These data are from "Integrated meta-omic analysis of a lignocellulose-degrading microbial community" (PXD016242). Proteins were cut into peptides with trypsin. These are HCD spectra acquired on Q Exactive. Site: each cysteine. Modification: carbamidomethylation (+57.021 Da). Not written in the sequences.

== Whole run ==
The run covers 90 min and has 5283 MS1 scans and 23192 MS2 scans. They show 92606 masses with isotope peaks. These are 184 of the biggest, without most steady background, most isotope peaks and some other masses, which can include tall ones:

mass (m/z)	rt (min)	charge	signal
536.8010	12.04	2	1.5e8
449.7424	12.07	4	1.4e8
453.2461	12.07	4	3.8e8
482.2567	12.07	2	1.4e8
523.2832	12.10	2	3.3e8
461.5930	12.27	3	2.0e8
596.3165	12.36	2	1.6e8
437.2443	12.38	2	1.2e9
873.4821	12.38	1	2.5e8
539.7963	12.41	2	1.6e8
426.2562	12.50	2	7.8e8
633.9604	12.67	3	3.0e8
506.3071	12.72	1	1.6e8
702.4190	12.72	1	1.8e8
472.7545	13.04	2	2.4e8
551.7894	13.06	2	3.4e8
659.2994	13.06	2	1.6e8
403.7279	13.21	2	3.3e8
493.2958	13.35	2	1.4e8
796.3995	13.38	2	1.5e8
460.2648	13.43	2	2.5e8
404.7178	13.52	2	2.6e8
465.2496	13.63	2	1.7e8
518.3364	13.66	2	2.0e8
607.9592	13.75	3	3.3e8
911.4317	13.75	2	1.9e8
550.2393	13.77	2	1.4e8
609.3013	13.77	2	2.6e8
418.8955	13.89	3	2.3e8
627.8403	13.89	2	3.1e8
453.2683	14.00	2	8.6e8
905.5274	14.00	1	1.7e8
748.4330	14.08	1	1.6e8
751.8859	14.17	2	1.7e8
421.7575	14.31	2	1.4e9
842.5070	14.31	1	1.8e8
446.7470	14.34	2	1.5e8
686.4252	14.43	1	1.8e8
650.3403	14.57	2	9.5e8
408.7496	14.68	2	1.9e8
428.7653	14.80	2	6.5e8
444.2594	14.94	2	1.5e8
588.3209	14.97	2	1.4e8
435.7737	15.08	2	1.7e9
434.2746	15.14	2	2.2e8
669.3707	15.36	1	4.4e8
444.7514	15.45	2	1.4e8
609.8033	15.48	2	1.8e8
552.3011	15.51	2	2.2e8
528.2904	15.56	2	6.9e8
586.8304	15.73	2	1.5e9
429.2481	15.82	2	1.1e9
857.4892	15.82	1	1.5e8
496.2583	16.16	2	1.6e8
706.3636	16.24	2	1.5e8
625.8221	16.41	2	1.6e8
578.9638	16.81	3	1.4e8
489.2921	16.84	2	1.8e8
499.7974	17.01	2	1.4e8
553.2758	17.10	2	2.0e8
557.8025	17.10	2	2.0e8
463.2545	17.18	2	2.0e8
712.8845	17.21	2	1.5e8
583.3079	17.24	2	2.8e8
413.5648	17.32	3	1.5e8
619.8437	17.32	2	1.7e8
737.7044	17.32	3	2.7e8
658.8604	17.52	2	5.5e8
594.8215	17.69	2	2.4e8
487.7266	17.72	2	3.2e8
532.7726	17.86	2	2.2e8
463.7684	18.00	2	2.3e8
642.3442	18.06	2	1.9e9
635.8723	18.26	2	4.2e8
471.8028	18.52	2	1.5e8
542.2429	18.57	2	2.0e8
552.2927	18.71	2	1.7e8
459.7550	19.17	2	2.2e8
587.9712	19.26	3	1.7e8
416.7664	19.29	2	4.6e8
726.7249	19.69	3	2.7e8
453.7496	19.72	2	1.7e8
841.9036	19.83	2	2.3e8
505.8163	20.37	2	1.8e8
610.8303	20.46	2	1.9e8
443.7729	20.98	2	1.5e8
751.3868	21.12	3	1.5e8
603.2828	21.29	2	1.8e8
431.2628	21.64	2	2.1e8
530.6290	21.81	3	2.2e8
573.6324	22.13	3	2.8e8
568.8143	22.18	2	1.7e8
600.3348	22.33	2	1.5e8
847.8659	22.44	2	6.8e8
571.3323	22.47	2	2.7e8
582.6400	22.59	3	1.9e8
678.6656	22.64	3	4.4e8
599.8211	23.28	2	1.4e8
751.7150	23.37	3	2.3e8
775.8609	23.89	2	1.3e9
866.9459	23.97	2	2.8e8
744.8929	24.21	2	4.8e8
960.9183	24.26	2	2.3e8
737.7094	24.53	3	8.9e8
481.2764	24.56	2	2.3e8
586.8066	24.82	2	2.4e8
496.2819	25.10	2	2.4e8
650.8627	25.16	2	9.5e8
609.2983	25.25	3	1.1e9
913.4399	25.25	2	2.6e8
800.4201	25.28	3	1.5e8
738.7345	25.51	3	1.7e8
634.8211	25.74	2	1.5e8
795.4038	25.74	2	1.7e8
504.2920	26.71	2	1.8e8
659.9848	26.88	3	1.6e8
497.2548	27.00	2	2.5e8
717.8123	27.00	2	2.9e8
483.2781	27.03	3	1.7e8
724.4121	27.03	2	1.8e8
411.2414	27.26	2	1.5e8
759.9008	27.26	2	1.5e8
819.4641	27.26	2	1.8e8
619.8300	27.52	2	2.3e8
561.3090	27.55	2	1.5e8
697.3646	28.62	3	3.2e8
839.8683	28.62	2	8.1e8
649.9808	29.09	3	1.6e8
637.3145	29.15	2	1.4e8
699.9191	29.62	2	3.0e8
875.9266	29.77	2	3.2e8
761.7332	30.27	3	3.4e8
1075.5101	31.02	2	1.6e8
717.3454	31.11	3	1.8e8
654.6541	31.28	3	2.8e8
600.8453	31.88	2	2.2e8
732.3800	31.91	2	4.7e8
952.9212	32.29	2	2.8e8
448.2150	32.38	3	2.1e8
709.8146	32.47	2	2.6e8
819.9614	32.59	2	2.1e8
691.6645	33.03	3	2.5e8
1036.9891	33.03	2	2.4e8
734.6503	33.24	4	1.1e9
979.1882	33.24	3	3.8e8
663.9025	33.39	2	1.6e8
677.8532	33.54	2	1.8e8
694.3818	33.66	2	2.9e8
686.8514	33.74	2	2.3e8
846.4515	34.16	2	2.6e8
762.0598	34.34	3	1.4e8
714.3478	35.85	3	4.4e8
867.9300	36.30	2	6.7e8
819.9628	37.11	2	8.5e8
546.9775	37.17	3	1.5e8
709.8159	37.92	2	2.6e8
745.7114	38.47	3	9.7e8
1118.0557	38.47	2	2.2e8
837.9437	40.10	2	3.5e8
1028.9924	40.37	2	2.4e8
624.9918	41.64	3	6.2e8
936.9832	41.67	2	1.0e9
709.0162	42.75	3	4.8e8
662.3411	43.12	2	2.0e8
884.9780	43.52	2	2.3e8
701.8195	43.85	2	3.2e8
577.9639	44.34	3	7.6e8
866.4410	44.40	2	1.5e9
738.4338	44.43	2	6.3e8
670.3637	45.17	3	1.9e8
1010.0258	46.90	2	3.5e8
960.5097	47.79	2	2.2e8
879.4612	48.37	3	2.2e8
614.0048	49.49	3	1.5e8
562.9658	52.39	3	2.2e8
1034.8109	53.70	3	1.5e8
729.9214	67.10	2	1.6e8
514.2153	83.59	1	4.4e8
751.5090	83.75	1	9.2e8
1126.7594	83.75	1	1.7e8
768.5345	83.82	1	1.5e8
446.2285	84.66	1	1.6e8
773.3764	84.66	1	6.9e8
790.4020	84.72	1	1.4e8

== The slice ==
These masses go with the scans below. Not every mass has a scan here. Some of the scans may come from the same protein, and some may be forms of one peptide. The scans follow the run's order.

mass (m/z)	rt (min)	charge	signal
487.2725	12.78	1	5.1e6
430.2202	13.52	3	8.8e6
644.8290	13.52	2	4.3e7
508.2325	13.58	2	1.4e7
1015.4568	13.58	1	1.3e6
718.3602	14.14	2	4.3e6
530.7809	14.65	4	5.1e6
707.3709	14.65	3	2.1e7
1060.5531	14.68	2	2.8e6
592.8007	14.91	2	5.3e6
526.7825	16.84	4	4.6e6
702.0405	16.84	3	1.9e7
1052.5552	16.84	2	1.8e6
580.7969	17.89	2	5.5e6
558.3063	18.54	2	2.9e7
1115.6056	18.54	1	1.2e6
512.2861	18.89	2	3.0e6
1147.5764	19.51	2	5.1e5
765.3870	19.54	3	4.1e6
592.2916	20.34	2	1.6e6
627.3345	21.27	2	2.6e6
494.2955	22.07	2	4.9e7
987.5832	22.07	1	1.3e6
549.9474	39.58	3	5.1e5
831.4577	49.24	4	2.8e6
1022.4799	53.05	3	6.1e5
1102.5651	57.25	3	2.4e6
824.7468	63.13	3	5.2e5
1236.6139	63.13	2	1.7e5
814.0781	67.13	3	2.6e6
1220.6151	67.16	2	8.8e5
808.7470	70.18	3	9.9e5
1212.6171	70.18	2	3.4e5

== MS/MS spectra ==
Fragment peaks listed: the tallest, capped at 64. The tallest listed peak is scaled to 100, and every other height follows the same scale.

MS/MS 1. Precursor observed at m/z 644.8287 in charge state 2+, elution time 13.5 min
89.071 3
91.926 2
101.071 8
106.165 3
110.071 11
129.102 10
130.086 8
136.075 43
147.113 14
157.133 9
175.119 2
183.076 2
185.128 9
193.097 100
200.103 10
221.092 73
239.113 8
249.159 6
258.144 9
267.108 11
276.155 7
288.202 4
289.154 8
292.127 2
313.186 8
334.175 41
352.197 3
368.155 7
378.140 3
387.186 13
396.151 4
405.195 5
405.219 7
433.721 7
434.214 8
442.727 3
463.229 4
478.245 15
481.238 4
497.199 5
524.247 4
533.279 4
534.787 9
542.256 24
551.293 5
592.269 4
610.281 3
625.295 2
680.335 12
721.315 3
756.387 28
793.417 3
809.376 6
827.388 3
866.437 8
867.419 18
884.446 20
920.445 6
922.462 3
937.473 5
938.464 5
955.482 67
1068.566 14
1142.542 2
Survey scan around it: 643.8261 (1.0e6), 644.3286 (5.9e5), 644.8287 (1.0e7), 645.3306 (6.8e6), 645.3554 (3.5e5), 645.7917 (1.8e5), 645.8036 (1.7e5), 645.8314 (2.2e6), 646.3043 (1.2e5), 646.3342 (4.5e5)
Peak identities:
imm Q: 101.071
imm H: 110.071
y1-18: 129.102
y1-17: 130.086
imm Y: 136.075
y1: 147.113
int. IA-28: 157.133
int. IA: 185.128
a2: 193.097
int. AQ: 200.103
b2: 221.092
int. TH: 239.113
y2-18: 258.144
int. HE: 267.108
y2: 276.155
int. IAQ: 313.186
b3: 334.175
int. LTH: 352.197
int. THE: 368.155
int. HEE-18: 378.140
y3-18: 387.186
int. HEE: 396.151
y3: 405.195
y7-18(2+): 433.721
y8(2+): 478.245
int. LTHE: 481.238
int. THEE: 497.199
y4-18: 524.247
y9(2+): 534.787
y4: 542.256
y5-18: 625.295
y6: 756.387
y8-18: 937.473
y8-17: 938.464
y8: 955.482
y9: 1068.566
b10: 1142.542
Best candidate: GYIAQLTHEEK [confident]
Source protein: Tyrosine--tRNA ligase (tyrS, A3DDC9, Acetivibrio thermocellus)

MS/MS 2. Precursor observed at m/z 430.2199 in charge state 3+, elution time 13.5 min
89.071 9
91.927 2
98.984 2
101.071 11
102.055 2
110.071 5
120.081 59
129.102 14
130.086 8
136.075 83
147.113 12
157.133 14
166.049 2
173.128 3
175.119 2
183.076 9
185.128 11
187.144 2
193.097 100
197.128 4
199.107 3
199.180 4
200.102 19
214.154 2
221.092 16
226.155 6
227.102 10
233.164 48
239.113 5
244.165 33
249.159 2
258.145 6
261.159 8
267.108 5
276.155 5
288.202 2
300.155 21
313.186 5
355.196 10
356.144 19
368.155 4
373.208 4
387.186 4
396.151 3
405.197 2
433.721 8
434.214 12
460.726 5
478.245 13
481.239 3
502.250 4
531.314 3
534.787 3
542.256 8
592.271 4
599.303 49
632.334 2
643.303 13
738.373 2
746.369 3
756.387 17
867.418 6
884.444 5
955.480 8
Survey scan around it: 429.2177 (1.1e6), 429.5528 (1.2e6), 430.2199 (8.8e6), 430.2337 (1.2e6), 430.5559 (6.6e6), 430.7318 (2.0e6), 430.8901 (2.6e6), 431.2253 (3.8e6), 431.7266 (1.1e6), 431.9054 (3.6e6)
Same neutral mass as scan 1, in a different charge state and at about the same time. Shared peaks include that scan's y1, y2, y3, y4, y6, y8, y8(2+) and y9(2+).
Peak identities:
imm Q: 101.071
imm E: 102.055
imm H: 110.071
y1-18: 129.102
y1-17: 130.086
imm Y: 136.075
y1: 147.113
int. IA-28: 157.133
int. IA: 185.128
a2: 193.097
int. AQ: 200.102
b2: 221.092
int. TH: 239.113
y2-18: 258.145
int. HE: 267.108
y2: 276.155
int. IAQ: 313.186
int. THE: 368.155
y3-18: 387.186
int. HEE: 396.151
y3: 405.197
y8(2+): 478.245
int. LTHE: 481.239
y9(2+): 534.787
y4: 542.256
y5: 643.303
y6-18: 738.373
y6: 756.387
y7-17: 867.418
y7: 884.444
y8: 955.480
Best candidate: GYIAQLTHEEK [probable]
Source protein: Tyrosine--tRNA ligase (tyrS, A3DDC9, Acetivibrio thermocellus)

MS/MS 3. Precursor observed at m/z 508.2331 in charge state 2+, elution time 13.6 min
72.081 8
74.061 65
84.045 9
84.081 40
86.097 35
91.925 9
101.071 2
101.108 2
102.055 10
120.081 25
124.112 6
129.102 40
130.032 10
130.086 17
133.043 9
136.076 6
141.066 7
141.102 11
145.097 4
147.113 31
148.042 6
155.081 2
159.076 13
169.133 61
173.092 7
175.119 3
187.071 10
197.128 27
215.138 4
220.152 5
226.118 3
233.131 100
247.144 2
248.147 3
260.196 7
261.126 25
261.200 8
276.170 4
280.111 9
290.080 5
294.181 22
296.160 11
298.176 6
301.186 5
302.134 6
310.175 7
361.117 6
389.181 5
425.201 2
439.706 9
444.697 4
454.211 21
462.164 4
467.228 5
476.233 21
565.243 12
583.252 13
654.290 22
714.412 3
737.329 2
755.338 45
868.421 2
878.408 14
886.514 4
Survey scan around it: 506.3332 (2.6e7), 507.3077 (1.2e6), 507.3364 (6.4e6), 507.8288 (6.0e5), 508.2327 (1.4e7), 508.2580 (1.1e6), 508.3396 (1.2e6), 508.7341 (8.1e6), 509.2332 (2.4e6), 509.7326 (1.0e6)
Peak identities:
imm T: 74.061
imm E-18: 84.045
imm K-17: 84.081
imm L/I: 86.097
imm K: 101.108
imm E: 102.055
imm F: 120.081
y1-18: 129.102
y1-17: 130.086
imm C(cam): 133.043
int. TA-28: 145.097
y1: 147.113
int. TA-18: 155.081
int. TA: 173.092
b2-64: 197.128
int. LT: 215.138
a2: 233.131
b2: 261.126
y2-18: 276.170
int. EC: 290.080
y2: 294.181
b3-64: 298.176
int. TAE: 302.134
int. AEC: 361.117
y3: 454.211
int. TAEC: 462.164
p-64(2+): 476.233
y4-18: 565.243
y4: 583.252
y5: 654.290
y6-18: 737.329
y6: 755.338
y7: 868.421
Best candidate: M[Oxidation]LTAECFK [confident]
Source protein: Tyrosine--tRNA ligase (tyrS, A3DDC9, Acetivibrio thermocellus)

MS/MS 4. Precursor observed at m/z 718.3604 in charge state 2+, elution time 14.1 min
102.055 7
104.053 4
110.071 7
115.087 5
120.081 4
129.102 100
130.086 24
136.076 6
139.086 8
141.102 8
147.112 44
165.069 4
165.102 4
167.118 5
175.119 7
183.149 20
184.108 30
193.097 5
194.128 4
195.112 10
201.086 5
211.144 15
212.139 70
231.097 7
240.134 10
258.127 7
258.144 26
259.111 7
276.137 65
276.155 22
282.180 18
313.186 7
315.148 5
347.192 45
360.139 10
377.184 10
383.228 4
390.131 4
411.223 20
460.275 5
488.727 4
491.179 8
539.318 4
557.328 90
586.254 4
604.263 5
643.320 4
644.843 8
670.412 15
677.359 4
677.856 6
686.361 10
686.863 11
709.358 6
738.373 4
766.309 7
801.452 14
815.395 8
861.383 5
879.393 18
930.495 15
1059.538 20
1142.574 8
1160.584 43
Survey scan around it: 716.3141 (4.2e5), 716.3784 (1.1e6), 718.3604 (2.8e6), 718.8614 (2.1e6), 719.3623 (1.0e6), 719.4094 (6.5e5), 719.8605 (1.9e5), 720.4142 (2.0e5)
Peak identities: none
Best candidate: no peptide assigned

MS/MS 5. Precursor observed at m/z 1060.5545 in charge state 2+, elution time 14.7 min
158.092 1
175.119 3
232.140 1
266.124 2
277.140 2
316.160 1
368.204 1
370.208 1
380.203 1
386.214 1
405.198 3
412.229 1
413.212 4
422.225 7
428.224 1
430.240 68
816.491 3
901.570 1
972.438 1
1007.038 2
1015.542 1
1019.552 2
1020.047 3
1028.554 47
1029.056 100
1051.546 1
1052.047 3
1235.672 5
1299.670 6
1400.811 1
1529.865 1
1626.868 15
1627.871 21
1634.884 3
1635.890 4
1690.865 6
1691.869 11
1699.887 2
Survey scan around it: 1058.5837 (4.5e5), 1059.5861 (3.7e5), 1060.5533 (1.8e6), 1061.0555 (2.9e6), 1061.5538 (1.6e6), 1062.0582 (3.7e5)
Peak identities:
y1-17: 158.092
y1: 175.119
y2: 232.140
b3: 266.124
y3-17: 316.160
b4-17: 405.198
y4-18: 412.229
y4-17: 413.212
b4: 422.225
y4: 430.240
p-64(2+): 1028.554
p-64(2+) iso1: 1029.056
p-18(2+): 1051.546
p-17(2+): 1052.047
b18-64: 1626.868
b18-64 iso1: 1627.871
y18-64: 1634.884
y18-64 iso1: 1635.890
b18: 1690.865
b18 iso1: 1691.869
Best candidate: AGHRPIALIGGGTAM[Oxidation]VGDPTGR [probable]
Source protein: Tyrosine--tRNA ligase (tyrS, A3DDC9, Acetivibrio thermocellus)

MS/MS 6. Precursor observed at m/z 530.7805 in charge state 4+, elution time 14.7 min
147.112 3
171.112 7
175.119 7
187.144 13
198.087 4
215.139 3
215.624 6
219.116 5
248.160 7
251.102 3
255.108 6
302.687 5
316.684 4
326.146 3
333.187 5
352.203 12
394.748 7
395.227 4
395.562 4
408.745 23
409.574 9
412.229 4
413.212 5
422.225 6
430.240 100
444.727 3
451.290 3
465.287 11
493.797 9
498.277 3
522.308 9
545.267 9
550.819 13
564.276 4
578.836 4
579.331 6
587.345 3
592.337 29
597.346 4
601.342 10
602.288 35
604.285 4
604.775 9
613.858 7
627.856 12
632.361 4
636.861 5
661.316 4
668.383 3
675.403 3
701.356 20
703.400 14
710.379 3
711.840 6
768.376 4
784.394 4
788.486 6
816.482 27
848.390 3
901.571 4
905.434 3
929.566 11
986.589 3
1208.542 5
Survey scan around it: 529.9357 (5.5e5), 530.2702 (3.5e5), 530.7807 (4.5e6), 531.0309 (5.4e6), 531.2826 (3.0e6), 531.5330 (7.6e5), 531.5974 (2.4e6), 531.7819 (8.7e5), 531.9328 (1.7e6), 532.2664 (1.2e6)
The same neutral mass as scan 5, at another charge and at about the same time. The peaks in common include scan 5's b4, y1 and y4.
Peak identities:
int. IG: 171.112
y1: 175.119
y4(2+): 215.624
b6(2+): 316.684
y3: 333.187
b7(2+): 352.203
b8(2+): 408.745
y4-18: 412.229
y4-17: 413.212
b4: 422.225
y4: 430.240
b9(2+): 465.287
b10(2+): 493.797
b11(2+): 522.308
y5: 545.267
b12(2+): 550.819
b13-18(2+): 592.337
b13(2+): 601.342
y6: 602.288
b14-18(2+): 627.856
b6: 632.361
b14(2+): 636.861
a7: 675.403
y7: 701.356
b7: 703.400
b15(2+): 710.379
y8-64: 784.394
a8: 788.486
b8: 816.482
y8: 848.390
a9: 901.571
b9: 929.566
b10: 986.589
Best candidate: AGHRPIALIGGGTAM[Oxidation]VGDPTGR [confident]
Source protein: Tyrosine--tRNA ligase (tyrS, A3DDC9, Acetivibrio thermocellus)

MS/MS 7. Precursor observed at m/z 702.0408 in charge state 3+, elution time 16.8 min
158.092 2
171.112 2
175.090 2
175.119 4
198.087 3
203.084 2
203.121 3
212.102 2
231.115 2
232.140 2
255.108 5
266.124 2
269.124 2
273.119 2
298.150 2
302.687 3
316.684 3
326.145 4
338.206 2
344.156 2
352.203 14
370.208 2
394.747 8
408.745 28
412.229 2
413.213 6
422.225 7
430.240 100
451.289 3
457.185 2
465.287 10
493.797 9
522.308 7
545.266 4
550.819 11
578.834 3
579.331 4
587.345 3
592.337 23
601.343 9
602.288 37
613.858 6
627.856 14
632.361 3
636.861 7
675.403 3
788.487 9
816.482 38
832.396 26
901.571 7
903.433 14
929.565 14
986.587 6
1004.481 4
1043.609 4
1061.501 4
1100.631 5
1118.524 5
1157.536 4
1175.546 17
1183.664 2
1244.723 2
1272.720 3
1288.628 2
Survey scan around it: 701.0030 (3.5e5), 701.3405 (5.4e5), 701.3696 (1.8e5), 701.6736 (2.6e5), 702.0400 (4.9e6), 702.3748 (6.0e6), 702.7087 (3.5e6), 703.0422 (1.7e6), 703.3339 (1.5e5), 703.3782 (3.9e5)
Against scan 6, the neutral mass is about 15.99 Da lighter. Shared peaks include scan 6's b11(2+), b12(2+), b13(2+), b14(2+), y1, y4, y5 and y6. Moved by the same mass: scan 6's y8 to 832.396.
Peak identities:
y1-17: 158.092
int. IG: 171.112
int. AM-28: 175.090
y1: 175.119
int. AM: 203.084
int. MV-28: 203.121
int. MV: 231.115
y2: 232.140
b3: 266.124
int. GGGT: 273.119
b6(2+): 316.684
b7(2+): 352.203
b8(2+): 408.745
y4-18: 412.229
y4-17: 413.213
b4: 422.225
y4: 430.240
b9(2+): 465.287
b10(2+): 493.797
b11(2+): 522.308
y5: 545.266
b12(2+): 550.819
b13-18(2+): 592.337
b13(2+): 601.343
y6: 602.288
b14-18(2+): 627.856
b6: 632.361
b14(2+): 636.861
a8: 788.487
b8: 816.482
y8: 832.396
a9: 901.571
y9: 903.433
b9: 929.565
b10: 986.587
y10: 1004.481
b11: 1043.609
y11: 1061.501
b12: 1100.631
y12: 1118.524
y13-18: 1157.536
y13: 1175.546
b13-18: 1183.664
a14: 1244.723
b14: 1272.720
y14: 1288.628
Best candidate: AGHRPIALIGGGTAMVGDPTGR [confident]
Source protein: Tyrosine--tRNA ligase (tyrS, A3DDC9, Acetivibrio thermocellus)

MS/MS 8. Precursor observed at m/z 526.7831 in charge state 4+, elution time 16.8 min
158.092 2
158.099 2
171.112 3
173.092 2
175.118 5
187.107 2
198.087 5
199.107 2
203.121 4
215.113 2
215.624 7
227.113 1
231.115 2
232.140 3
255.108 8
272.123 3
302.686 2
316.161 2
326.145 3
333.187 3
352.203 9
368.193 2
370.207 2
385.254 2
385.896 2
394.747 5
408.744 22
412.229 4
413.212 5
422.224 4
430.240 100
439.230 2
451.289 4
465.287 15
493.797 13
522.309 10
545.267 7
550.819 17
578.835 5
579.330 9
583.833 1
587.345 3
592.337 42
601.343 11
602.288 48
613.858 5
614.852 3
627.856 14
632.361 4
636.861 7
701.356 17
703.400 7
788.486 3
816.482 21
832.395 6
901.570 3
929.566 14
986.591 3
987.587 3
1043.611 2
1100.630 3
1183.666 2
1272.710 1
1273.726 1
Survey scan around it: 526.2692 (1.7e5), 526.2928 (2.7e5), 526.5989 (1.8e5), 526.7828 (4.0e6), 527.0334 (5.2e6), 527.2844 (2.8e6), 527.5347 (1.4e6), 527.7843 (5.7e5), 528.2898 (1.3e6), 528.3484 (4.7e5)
Same neutral mass as scan 7, in a different charge state and at about the same time. Shared peaks include that scan's b14, b14(2+), y1, y2, y4, y5, y6 and y8.
Peak identities:
y1-17: 158.092
int. IG: 171.112
int. TA: 173.092
y1: 175.118
int. PT: 199.107
int. MV-28: 203.121
y2-17: 215.113
y4(2+): 215.624
int. MV: 231.115
y2: 232.140
int. VGD: 272.123
y3-17: 316.161
y3: 333.187
b7(2+): 352.203
b8(2+): 408.744
y4-18: 412.229
y4-17: 413.212
b4: 422.224
y4: 430.240
b9(2+): 465.287
b10(2+): 493.797
b11(2+): 522.309
y5: 545.267
b12(2+): 550.819
b13-18(2+): 592.337
b13(2+): 601.343
y6: 602.288
b14-18(2+): 627.856
b6: 632.361
b14(2+): 636.861
y7: 701.356
b7: 703.400
a8: 788.486
b8: 816.482
y8: 832.395
a9: 901.570
b9: 929.566
b10: 986.591
b10 iso1: 987.587
b11: 1043.611
b12: 1100.630
b13-18: 1183.666
b14: 1272.710
Best candidate: AGHRPIALIGGGTAMVGDPTGR [confident]
Source protein: Tyrosine--tRNA ligase (tyrS, A3DDC9, Acetivibrio thermocellus)

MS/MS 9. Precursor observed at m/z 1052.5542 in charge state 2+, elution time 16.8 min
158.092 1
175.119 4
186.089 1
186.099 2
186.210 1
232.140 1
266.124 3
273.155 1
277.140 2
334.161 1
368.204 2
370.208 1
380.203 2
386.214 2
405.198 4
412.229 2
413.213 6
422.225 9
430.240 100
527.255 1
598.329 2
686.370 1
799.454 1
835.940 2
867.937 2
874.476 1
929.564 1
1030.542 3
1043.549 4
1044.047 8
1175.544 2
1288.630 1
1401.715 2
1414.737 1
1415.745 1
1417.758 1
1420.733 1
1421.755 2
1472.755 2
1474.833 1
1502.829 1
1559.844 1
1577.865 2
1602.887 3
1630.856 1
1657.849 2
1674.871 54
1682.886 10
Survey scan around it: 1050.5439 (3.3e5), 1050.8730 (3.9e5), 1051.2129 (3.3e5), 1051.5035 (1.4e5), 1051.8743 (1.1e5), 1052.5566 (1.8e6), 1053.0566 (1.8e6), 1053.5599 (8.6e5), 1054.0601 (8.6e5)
Same neutral mass as scan 7, at another charge and at about the same time. The peaks in common include that scan's b3, b4, b9, y1, y2, y4, y13 and y14.
Peak identities:
y1-17: 158.092
y1: 175.119
y2: 232.140
b3: 266.124
b4-17: 405.198
y4-18: 412.229
y4-17: 413.213
b4: 422.225
y4: 430.240
y5-18: 527.255
b7-17: 686.370
b8-17: 799.454
b9: 929.564
p-18(2+): 1043.549
p-17(2+): 1044.047
y13: 1175.544
y14: 1288.630
y15: 1401.715
y16: 1472.755
a16: 1474.833
b16: 1502.829
b17: 1559.844
b18-17: 1657.849
b18: 1674.871
y18: 1682.886
Best candidate: AGHRPIALIGGGTAMVGDPTGR [confident]
Source protein: Tyrosine--tRNA ligase (tyrS, A3DDC9, Acetivibrio thermocellus)

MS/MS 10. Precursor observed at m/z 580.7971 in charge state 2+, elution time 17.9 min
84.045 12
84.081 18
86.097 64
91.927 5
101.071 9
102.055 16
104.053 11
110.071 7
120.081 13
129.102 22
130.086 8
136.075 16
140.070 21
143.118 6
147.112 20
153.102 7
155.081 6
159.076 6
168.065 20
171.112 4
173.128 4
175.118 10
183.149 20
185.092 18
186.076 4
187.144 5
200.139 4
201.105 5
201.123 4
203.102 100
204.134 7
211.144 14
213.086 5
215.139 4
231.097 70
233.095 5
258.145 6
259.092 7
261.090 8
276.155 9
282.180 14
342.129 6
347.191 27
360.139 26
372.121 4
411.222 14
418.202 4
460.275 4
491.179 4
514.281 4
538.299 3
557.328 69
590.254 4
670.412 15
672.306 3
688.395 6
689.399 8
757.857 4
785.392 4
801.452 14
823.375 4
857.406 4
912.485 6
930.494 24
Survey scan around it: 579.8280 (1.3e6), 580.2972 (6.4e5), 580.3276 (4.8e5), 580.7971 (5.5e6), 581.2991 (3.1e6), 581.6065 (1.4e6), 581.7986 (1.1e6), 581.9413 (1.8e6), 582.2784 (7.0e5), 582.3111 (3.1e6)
Peak identities: none
Best candidate: not identified

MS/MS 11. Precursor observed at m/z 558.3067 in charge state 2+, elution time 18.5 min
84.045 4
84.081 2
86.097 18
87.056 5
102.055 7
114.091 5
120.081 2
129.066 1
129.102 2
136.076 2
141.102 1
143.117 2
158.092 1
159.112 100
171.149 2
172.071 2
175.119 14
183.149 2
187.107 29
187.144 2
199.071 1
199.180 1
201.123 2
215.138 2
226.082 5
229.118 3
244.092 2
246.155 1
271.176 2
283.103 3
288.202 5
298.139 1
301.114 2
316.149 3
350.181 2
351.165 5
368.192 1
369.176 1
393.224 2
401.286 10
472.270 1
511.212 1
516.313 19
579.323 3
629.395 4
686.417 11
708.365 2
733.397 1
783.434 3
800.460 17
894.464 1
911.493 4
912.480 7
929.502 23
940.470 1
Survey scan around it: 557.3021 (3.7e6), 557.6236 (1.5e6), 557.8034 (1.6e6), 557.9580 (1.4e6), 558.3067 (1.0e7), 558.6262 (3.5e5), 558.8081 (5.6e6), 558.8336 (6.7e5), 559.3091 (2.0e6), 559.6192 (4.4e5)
Peak identities:
imm E-18: 84.045
imm L/I: 86.097
imm N: 87.056
imm E: 102.055
y1-17: 158.092
a2: 159.112
int. NG: 172.071
y1: 175.119
b2: 187.107
int. VE-28: 201.123
int. EN-18: 226.082
int. VE: 229.118
int. EN: 244.092
y2-17: 271.176
int. ENG-18: 283.103
y2: 288.202
b3-18: 298.139
int. ENG: 301.114
b3: 316.149
y3: 401.286
y4: 516.313
y5: 629.395
y6: 686.417
y7-17: 783.434
y7: 800.460
y8-18: 911.493
y8-17: 912.480
y8: 929.502
Best candidate: SVENGIDIIR [confident]
Source protein: Pyruvate carboxylase (TEPIRE1_1425, F4LUC9, Tepidanaerobacter acetatoxydans)

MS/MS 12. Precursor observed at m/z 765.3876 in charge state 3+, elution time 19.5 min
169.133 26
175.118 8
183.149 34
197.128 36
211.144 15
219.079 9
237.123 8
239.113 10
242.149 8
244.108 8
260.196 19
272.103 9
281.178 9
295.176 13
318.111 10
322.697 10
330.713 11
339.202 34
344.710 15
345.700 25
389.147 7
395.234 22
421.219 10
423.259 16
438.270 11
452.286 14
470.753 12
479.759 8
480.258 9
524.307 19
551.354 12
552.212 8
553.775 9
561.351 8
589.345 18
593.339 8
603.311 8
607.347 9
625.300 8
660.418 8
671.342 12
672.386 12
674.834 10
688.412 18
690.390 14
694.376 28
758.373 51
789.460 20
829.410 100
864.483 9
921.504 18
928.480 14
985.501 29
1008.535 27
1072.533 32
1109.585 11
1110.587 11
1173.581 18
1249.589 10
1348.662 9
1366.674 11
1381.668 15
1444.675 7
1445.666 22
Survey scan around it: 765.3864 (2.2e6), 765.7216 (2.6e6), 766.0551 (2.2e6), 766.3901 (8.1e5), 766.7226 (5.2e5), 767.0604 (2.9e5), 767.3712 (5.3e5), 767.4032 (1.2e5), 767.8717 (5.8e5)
Peak identities:
a2: 183.149
b2: 211.144
y2: 260.196
int. PIQ: 339.202
b7(2+): 395.234
y3: 423.259
b4: 452.286
y4: 524.307
int. PIQLH: 589.345
y5-64: 607.347
y5: 671.342
y6-64: 694.376
y6: 758.373
b7: 789.460
y7: 829.410
Best candidate: IPIQLHSHYTSGMASM[Oxidation]TYLK [probable]
Source protein: Pyruvate carboxylase (TEPIRE1_1425, F4LUC9, Tepidanaerobacter acetatoxydans)

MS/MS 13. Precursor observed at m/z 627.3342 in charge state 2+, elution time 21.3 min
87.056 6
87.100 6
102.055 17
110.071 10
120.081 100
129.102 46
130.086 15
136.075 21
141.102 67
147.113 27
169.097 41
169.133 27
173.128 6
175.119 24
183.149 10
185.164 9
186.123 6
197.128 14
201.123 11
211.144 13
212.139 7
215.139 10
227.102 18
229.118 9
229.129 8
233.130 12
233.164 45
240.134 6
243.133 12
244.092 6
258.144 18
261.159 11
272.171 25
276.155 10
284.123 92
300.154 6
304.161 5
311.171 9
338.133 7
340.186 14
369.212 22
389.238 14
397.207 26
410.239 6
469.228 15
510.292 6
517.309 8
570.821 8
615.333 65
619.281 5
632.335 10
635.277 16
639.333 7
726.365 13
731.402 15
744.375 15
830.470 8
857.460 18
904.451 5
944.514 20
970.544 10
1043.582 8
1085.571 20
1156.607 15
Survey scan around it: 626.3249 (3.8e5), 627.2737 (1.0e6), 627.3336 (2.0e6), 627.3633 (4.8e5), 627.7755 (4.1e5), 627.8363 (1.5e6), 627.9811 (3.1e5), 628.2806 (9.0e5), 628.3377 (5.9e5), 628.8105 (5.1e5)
Peak identities:
imm E: 102.055
y1-18: 129.102
y1-17: 130.086
a2: 141.102
y1: 147.113
b2: 169.097
int. DL-28: 201.123
int. LE-28: 215.139
int. EP: 227.102
int. DL: 229.118
int. LE: 243.133
y2-18: 258.144
y2: 276.155
b3: 284.123
int. ADL: 300.154
int. LEP: 340.186
a4: 369.212
y3: 389.238
b4: 397.207
int. LEPE: 469.228
b5: 510.292
y5: 615.333
b6: 639.333
y6-18: 726.365
y6: 744.375
y7: 857.460
y8: 970.544
y9: 1085.571
y10: 1156.607
Best candidate: PADLLEPELEK [confident]
Source protein: Pyruvate carboxylase (TEPIRE1_1425, F4LUC9, Tepidanaerobacter acetatoxydans)

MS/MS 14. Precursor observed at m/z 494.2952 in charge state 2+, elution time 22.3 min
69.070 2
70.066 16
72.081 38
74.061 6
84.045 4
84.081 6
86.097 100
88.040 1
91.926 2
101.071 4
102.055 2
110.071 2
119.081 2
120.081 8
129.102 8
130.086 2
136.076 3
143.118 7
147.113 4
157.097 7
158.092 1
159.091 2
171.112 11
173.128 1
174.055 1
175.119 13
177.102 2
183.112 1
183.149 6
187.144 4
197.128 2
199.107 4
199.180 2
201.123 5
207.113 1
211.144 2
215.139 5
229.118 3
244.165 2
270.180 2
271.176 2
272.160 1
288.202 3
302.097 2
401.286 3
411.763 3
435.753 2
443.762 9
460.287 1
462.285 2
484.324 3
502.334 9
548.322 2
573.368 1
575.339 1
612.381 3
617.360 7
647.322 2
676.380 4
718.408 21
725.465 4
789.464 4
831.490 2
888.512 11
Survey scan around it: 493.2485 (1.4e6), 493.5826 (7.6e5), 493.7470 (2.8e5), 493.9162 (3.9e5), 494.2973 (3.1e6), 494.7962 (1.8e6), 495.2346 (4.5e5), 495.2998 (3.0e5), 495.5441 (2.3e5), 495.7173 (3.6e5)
Peak identities:
imm V: 72.081
imm T: 74.061
imm L/I: 86.097
imm D: 88.040
a2: 129.102
int. GI-28: 143.118
b2: 157.097
y1-17: 158.092
int. GI: 171.112
y1: 175.119
int. IT-28: 187.144
int. IT-18: 197.128
int. IT: 215.139
b3: 270.180
y2-17: 271.176
int. GIT: 272.160
y2: 288.202
y3: 401.286
y8-18(2+): 435.753
y4-18: 484.324
y4: 502.334
y5: 617.360
y6: 718.408
y7: 831.490
y8: 888.512
Best candidate: VGITDTILR [confident]
Source protein: Pyruvate carboxylase (TEPIRE1_1425, F4LUC9, Tepidanaerobacter acetatoxydans)

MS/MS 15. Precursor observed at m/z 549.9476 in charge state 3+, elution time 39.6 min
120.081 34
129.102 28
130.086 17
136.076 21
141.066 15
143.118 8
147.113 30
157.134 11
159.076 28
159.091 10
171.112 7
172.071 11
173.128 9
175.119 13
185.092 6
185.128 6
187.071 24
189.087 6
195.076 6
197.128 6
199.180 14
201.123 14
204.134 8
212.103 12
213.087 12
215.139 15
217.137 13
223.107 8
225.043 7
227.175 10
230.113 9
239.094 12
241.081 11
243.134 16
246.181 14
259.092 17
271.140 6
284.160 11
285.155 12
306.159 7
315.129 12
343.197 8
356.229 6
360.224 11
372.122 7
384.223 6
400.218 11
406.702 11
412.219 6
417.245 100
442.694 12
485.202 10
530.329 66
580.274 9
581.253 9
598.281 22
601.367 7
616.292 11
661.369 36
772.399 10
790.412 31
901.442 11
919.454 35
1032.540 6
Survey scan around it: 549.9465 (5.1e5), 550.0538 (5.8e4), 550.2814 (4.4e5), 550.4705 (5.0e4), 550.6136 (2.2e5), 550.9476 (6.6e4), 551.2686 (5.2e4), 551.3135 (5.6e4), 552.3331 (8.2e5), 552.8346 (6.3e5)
Peak identities:
y1-18: 129.102
y1-17: 130.086
int. IG-28: 143.118
y1: 147.113
a2: 159.076
int. IG: 171.112
int. GN: 172.071
int. SL-28: 173.128
b2: 187.071
int. TS: 189.087
int. LI-28: 199.180
int. SL: 201.123
int. QT-18: 212.103
int. IE-28: 215.139
int. LI: 227.175
int. QT: 230.113
int. EE-18: 241.081
int. IE: 243.134
y2: 246.181
int. EE: 259.092
int. GNV: 271.140
int. IGN: 285.155
b3: 315.129
y3-17: 343.197
y3: 360.224
int. IGNV: 384.223
y4-17: 400.218
y4: 417.245
b5-18: 485.202
y5: 530.329
b6-18: 598.281
b6: 616.292
y6: 661.369
y7-18: 772.399
y7: 790.412
y8-18: 901.442
y8: 919.454
y9: 1032.540
Best candidate: GEQTSLIEEMIGNVK [confident]
Source protein: ABC transporter transmembrane region (Cthe_0397, A3DCF6, Acetivibrio thermocellus)

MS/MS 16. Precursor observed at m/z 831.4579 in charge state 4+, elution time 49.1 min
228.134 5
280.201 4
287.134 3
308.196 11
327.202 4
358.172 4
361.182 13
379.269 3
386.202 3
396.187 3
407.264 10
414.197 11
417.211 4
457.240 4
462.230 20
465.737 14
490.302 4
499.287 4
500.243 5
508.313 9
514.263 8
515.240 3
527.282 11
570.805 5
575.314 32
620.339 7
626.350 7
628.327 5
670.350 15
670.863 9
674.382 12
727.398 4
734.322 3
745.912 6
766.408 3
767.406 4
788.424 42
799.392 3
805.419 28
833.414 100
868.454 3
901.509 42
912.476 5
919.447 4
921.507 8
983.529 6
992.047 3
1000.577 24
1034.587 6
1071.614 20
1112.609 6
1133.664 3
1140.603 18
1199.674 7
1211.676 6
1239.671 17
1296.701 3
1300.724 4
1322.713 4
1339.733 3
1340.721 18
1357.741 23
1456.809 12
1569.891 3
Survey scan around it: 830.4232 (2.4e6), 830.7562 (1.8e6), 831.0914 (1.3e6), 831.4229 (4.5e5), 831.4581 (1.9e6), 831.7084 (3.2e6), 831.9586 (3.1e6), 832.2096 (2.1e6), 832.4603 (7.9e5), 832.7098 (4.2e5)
Peak identities: none
Best candidate: unassigned

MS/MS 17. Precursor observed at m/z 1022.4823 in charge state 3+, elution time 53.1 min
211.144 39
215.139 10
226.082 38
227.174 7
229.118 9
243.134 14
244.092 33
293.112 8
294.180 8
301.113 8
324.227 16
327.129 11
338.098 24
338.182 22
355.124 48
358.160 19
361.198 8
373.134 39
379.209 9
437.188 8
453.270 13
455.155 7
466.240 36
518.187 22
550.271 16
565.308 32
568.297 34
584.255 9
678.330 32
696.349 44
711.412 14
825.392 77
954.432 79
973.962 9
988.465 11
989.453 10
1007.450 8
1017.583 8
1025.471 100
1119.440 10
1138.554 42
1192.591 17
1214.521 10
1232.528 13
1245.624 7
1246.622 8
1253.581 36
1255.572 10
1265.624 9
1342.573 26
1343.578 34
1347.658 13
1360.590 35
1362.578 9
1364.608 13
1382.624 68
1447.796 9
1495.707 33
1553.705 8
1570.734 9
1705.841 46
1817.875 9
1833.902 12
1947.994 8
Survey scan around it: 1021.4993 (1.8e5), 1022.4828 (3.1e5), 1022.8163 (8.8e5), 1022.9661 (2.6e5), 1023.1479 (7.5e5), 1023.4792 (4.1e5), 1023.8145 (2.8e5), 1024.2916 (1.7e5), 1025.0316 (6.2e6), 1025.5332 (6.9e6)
Peak identities:
int. PL: 211.144
int. IE-28: 215.139
b2-18: 226.082
int. LI: 227.174
int. DL: 229.118
int. IE: 243.134
b2: 244.092
int. EY: 293.112
int. PLI: 324.227
y2: 338.182
b3-18: 355.124
int. IED: 358.160
b3: 373.134
int. QHI: 379.209
int. GNQH: 437.188
int. PLIE: 453.270
y3: 466.240
b4-18: 518.187
y4: 565.308
int. PLIED: 568.297
y5: 696.349
y6: 825.392
y7: 954.432
y8: 1025.471
b9: 1119.440
y9: 1138.554
b10-18: 1214.521
b10: 1232.528
y10: 1253.581
y21(2+): 1265.624
b11-18: 1342.573
b11-18 iso1: 1343.578
b11: 1360.590
y11: 1382.624
y12: 1495.707
b13-17: 1553.705
b13: 1570.734
y14: 1705.841
y15: 1833.902
Best candidate: ENEYFGNQHIQPLIEDLAEEMVQYR [confident]
Source protein: Extracellular solute-binding protein family 1 (Cthe_1957, A3DGU6, Acetivibrio thermocellus)

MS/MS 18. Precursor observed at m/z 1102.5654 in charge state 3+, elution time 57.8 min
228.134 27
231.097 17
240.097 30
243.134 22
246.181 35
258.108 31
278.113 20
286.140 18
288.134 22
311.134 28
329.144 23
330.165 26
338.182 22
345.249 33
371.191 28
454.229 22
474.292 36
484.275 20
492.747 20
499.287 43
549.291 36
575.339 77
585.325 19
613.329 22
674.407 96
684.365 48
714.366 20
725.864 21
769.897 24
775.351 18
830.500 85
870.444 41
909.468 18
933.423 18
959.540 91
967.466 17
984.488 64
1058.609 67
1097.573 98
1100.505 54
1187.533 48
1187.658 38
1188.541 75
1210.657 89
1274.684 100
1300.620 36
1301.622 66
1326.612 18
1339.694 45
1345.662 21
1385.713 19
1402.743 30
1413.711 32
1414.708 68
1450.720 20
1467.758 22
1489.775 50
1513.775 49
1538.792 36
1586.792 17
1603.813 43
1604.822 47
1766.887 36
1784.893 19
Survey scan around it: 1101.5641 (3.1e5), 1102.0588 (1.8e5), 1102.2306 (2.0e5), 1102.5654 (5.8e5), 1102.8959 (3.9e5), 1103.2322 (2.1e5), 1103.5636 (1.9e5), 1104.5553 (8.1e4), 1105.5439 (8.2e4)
Peak identities: none
Best candidate: none found

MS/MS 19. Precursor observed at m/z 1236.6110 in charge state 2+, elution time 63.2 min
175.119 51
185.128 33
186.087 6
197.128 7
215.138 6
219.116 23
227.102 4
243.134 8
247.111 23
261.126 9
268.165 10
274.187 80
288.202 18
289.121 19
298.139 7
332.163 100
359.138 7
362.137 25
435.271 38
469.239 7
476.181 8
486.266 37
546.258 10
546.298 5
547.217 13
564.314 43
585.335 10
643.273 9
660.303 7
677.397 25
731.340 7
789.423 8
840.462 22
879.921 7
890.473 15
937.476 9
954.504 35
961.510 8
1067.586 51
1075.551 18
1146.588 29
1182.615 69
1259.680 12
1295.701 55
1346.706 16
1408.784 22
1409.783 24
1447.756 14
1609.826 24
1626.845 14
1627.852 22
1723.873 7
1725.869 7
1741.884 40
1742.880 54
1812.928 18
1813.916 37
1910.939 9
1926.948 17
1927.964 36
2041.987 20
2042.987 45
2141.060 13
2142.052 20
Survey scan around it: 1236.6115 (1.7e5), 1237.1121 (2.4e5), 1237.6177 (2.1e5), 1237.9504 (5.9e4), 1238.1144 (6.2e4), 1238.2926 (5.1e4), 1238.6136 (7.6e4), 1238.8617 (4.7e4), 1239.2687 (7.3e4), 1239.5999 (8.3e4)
Peak identities:
y1: 175.119
b2: 185.128
int. NA: 186.087
int. IE-28: 215.138
int. M[Oxidation]V-28: 219.116
int. IE: 243.134
int. M[Oxidation]V: 247.111
int. IM[Oxidation]: 261.126
b3-64: 268.165
y2: 288.202
b3: 332.163
int. M[Oxidation]VD: 362.137
y3: 435.271
int. M[Oxidation]VDN: 476.181
b5: 546.258
y4-18: 546.298
y4: 564.314
b6-17: 643.273
b6: 660.303
y5: 677.397
b7: 731.340
y6: 840.462
y7-17: 937.476
y7: 954.504
y8: 1067.586
y9: 1182.615
y10: 1295.701
y11: 1408.784
y11 iso1: 1409.783
y12-17: 1609.826
y12: 1626.845
y12 iso1: 1627.852
y13-18: 1723.873
y13: 1741.884
y13 iso1: 1742.880
y14: 1812.928
y14 iso1: 1813.916
y15: 1926.948
y15 iso1: 1927.964
y16: 2041.987
y16 iso1: 2042.987
y17: 2141.060
y17 iso1: 2142.052
Best candidate: AIM[Oxidation]VDNADW[Dioxidation]LLDLNYIEFLR [probable]
Source protein: Tyrosine--tRNA ligase (tyrS, A3DDC9, Acetivibrio thermocellus)

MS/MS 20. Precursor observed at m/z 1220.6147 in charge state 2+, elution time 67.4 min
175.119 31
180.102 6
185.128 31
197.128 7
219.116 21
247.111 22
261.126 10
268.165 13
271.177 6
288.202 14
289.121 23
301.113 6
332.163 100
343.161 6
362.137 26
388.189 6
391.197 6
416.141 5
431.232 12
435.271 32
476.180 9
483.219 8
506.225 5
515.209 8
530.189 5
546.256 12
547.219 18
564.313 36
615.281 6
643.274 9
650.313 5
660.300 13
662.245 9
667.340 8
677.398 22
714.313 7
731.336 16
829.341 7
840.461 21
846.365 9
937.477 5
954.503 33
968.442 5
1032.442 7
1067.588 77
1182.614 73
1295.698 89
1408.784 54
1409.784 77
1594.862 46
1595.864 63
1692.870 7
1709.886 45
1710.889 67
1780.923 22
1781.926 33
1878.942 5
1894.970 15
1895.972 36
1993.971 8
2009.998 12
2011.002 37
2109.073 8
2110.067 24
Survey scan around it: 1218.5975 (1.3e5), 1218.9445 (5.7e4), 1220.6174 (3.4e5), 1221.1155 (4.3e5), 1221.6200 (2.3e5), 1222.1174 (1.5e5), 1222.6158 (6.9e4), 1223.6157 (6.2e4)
Relative to scan 19, the neutral mass is about 31.99 Da lighter. The peaks in common include that scan's y4, y5, y6, y7, y8, y9, y10 and y11. Moved by the same mass: scan 19's y12 to 1594.862, y13 to 1709.886, y14 to 1780.923, y15 to 1894.970, y16 to 2009.998.
Peak identities:
y1: 175.119
b2: 185.128
int. M[Oxidation]V-28: 219.116
int. M[Oxidation]V: 247.111
int. IM[Oxidation]: 261.126
b3-64: 268.165
y2-17: 271.177
y2: 288.202
int. DNA: 301.113
b3: 332.163
int. DLN: 343.161
int. M[Oxidation]VD: 362.137
int. LNY: 391.197
int. DNAD: 416.141
b4: 431.232
y3: 435.271
int. M[Oxidation]VDN: 476.180
int. DLNY: 506.225
b5: 546.256
y4: 564.313
b6-17: 643.274
b6: 660.300
b7-64: 667.340
y5: 677.398
b7-17: 714.313
b7: 731.336
b8-17: 829.341
y6: 840.461
b8: 846.365
y7-17: 937.477
y7: 954.503
b9-64: 968.442
b9: 1032.442
y8: 1067.588
y9: 1182.614
y10: 1295.698
y11: 1408.784
y11 iso1: 1409.784
y12: 1594.862
y12 iso1: 1595.864
y13-17: 1692.870
y13: 1709.886
y13 iso1: 1710.889
y14: 1780.923
y14 iso1: 1781.926
y15: 1894.970
y16: 2009.998
y17: 2109.073
Best candidate: AIM[Oxidation]VDNADWLLDLNYIEFLR [confident]
Source protein: Tyrosine--tRNA ligase (tyrS, A3DDC9, Acetivibrio thermocellus)

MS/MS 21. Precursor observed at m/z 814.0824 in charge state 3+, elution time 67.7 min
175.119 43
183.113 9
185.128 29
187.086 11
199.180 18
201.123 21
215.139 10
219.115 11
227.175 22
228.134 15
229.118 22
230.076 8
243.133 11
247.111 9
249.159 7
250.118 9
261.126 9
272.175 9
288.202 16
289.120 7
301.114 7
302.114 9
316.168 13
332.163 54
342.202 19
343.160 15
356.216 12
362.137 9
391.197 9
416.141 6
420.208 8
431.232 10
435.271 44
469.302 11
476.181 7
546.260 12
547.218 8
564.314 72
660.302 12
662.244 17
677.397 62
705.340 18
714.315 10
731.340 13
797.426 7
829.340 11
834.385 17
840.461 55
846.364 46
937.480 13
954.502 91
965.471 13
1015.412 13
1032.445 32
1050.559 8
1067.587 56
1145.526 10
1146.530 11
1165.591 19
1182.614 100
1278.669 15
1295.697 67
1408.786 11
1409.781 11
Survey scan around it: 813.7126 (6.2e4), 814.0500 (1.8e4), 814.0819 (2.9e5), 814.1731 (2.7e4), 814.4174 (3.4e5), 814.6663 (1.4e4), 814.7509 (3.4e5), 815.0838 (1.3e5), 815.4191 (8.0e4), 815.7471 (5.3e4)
Same neutral mass as scan 20, in a different charge state and at about the same time. The peaks in common include scan 20's y4, y5, y6, y7, y8, y9, y10 and y11.
Peak identities:
y1: 175.119
b2: 185.128
int. LL-28: 199.180
int. LD-28: 201.123
int. IE-28: 215.139
int. M[Oxidation]V-28: 219.115
int. LL: 227.175
int. LN: 228.134
int. LD: 229.118
int. DN: 230.076
int. IE: 243.133
int. M[Oxidation]V: 247.111
int. IM[Oxidation]: 261.126
y2: 288.202
int. DNA: 301.114
int. DW: 302.114
b3: 332.163
int. LLD: 342.202
int. DLN: 343.160
int. M[Oxidation]VD: 362.137
int. LNY: 391.197
int. DNAD: 416.141
b4: 431.232
y3: 435.271
int. M[Oxidation]VDN: 476.181
b5: 546.260
y4: 564.314
b6: 660.302
y5: 677.397
b7-17: 714.315
b7: 731.340
b8-17: 829.340
y6: 840.461
b8: 846.364
y7-17: 937.480
y7: 954.502
b9-17: 1015.412
b9: 1032.445
y8-17: 1050.559
y8: 1067.587
b10: 1145.526
b10 iso1: 1146.530
y9-17: 1165.591
y9: 1182.614
y10-17: 1278.669
y10: 1295.697
y11: 1408.786
y11 iso1: 1409.781
Best candidate: AIM[Oxidation]VDNADWLLDLNYIEFLR [confident]
Source protein: Tyrosine--tRNA ligase (tyrS, A3DDC9, Acetivibrio thermocellus)

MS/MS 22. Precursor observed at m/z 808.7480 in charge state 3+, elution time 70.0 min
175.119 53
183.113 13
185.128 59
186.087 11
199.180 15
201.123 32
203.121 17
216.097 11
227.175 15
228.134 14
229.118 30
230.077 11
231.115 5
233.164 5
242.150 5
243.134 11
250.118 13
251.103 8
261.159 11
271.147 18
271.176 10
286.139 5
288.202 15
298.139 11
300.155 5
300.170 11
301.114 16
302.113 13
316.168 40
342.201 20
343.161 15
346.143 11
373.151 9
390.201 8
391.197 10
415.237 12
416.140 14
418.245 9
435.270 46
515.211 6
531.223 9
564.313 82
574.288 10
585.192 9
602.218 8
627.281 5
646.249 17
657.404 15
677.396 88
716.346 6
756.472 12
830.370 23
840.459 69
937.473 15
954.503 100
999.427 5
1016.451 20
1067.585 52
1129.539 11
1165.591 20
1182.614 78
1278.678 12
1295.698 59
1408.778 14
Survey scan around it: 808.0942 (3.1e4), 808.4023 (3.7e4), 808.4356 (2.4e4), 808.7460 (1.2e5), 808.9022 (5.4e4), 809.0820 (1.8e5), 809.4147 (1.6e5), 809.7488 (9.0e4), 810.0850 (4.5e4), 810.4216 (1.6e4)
Compared with scan 20, this peptide measures about 15.99 Da lighter. The peaks in common include scan 20's y4, y5, y6, y7, y8, y9, y10 and y11. Moved by the same mass: scan 20's b3 to 316.168, b4 to 415.237, b8 to 830.370, b9 to 1016.451.
Peak identities:
y1: 175.119
b2: 185.128
int. NA: 186.087
int. LL-28: 199.180
int. LD-28: 201.123
int. MV-28: 203.121
int. LL: 227.175
int. LN: 228.134
int. LD: 229.118
int. DN: 230.077
int. MV: 231.115
int. FL-28: 233.164
int. IE: 243.134
int. FL: 261.159
y2-17: 271.176
y2: 288.202
int. WL: 300.170
int. DNA: 301.114
int. DW: 302.113
b3: 316.168
int. LLD: 342.201
int. DLN: 343.161
int. MVD: 346.143
int. ADW: 373.151
int. IEF: 390.201
int. LNY: 391.197
b4: 415.237
int. DNAD: 416.140
y3-17: 418.245
y3: 435.270
y4: 564.313
b6-17: 627.281
y5: 677.396
b8: 830.370
y6: 840.459
y7-17: 937.473
y7: 954.503
b9-17: 999.427
b9: 1016.451
y8: 1067.585
b10: 1129.539
y9-17: 1165.591
y9: 1182.614
y10-17: 1278.678
y10: 1295.698
y11: 1408.778
Best candidate: AIMVDNADWLLDLNYIEFLR [confident]
Source protein: Tyrosine--tRNA ligase (tyrS, A3DDC9, Acetivibrio thermocellus)

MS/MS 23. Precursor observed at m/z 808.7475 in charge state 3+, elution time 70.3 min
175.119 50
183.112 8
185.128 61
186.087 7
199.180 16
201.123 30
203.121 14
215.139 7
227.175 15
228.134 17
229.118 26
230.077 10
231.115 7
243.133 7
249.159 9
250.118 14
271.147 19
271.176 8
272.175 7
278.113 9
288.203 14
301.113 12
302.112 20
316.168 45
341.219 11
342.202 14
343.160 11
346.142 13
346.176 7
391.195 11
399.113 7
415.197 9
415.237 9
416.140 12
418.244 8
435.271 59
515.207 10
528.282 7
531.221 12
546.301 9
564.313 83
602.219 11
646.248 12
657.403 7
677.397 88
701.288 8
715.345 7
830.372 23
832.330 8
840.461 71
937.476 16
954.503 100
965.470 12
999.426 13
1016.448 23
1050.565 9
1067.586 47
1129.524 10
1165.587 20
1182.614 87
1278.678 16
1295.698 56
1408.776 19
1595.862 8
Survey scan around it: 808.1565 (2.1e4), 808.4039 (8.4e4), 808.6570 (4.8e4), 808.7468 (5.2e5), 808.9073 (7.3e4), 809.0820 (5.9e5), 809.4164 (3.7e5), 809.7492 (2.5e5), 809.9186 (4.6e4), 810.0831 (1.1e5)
Same precursor as scan 22 and at about the same time. Recurring here: scan 22's y4, y5, y6, y7, y8, y9, y10 and y11.
Peak identities:
y1: 175.119
b2: 185.128
int. NA: 186.087
int. LL-28: 199.180
int. LD-28: 201.123
int. MV-28: 203.121
int. IE-28: 215.139
int. LL: 227.175
int. LN: 228.134
int. LD: 229.118
int. DN: 230.077
int. MV: 231.115
int. IE: 243.133
int. NY-28: 250.118
y2-17: 271.176
int. NY: 278.113
y2: 288.203
int. DNA: 301.113
int. DW: 302.112
b3: 316.168
int. LLD: 342.202
int. DLN: 343.160
int. MVD: 346.142
int. LNY: 391.195
int. DWL: 415.197
b4: 415.237
int. DNAD: 416.140
y3-17: 418.244
y3: 435.271
int. DWLL: 528.282
y4-18: 546.301
y4: 564.313
y5: 677.397
b7: 715.345
b8: 830.372
y6: 840.461
y7-17: 937.476
y7: 954.503
b9-17: 999.426
b9: 1016.448
y8-17: 1050.565
y8: 1067.586
b10: 1129.524
y9-17: 1165.587
y9: 1182.614
y10-17: 1278.678
y10: 1295.698
y11: 1408.776
Best candidate: AIMVDNADWLLDLNYIEFLR [confident]
Source protein: Tyrosine--tRNA ligase (tyrS, A3DDC9, Acetivibrio thermocellus)

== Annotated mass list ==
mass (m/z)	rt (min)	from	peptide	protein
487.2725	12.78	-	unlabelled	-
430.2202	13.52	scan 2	GYIAQLTHEEK	tyrS
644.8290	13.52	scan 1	GYIAQLTHEEK	tyrS
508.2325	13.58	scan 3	M[Oxidation]LTAECFK	tyrS
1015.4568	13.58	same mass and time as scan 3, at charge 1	M[Oxidation]LTAECFK	tyrS
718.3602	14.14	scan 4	unlabelled	-
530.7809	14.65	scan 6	AGHRPIALIGGGTAM[Oxidation]VGDPTGR	tyrS
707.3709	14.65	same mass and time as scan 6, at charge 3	AGHRPIALIGGGTAM[Oxidation]VGDPTGR	tyrS
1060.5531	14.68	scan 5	AGHRPIALIGGGTAM[Oxidation]VGDPTGR	tyrS
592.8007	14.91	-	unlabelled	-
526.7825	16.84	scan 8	AGHRPIALIGGGTAMVGDPTGR	tyrS
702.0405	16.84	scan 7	AGHRPIALIGGGTAMVGDPTGR	tyrS
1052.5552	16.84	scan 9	AGHRPIALIGGGTAMVGDPTGR	tyrS
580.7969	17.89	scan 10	unlabelled	-
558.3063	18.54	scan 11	SVENGIDIIR	Pyruvate carboxylase (F4LUC9)
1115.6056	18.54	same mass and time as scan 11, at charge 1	SVENGIDIIR	Pyruvate carboxylase (F4LUC9)
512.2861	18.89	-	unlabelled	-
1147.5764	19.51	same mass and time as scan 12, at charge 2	IPIQLHSHYTSGMASM[Oxidation]TYLK	Pyruvate carboxylase (F4LUC9)
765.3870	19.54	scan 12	IPIQLHSHYTSGMASM[Oxidation]TYLK	Pyruvate carboxylase (F4LUC9)
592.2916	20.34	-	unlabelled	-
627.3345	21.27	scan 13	PADLLEPELEK	Pyruvate carboxylase (F4LUC9)
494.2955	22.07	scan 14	VGITDTILR	Pyruvate carboxylase (F4LUC9)
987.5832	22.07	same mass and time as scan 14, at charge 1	VGITDTILR	Pyruvate carboxylase (F4LUC9)
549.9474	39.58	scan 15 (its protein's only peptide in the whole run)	GEQTSLIEEMIGNVK	ABC transporter transmembrane region (A3DCF6) (rests on one peptide)
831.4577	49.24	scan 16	unlabelled	-
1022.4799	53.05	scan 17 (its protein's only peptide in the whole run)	ENEYFGNQHIQPLIEDLAEEMVQYR	Extracellular solute-binding protein family 1 (A3DGU6) (rests on one peptide)
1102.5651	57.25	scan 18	unlabelled	-
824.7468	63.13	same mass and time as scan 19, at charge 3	AIM[Oxidation]VDNADW[Dioxidation]LLDLNYIEFLR	tyrS
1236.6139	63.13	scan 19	AIM[Oxidation]VDNADW[Dioxidation]LLDLNYIEFLR	tyrS
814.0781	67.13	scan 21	AIM[Oxidation]VDNADWLLDLNYIEFLR	tyrS
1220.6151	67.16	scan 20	AIM[Oxidation]VDNADWLLDLNYIEFLR	tyrS
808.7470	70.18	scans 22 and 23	AIMVDNADWLLDLNYIEFLR	tyrS
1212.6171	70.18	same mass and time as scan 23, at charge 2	AIMVDNADWLLDLNYIEFLR	tyrS

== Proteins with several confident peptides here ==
- Scans 1, 2, 3, 5, 6, 7, 8, 9, 19, 20, 21, 22 and 23: 4 peptides of Tyrosine--tRNA ligase (tyrS, A3DDC9, Acetivibrio thermocellus). These scans cover residues 12-22, 62-83, 117-136 and 147-154 of its 408 residues.
- Scans 11, 12, 13 and 14: 4 peptides of Pyruvate carboxylase (TEPIRE1_1425, F4LUC9, Tepidanaerobacter acetatoxydans). These scans cover residues 9-17, 110-119, 203-222 and 403-413 of its 467 residues.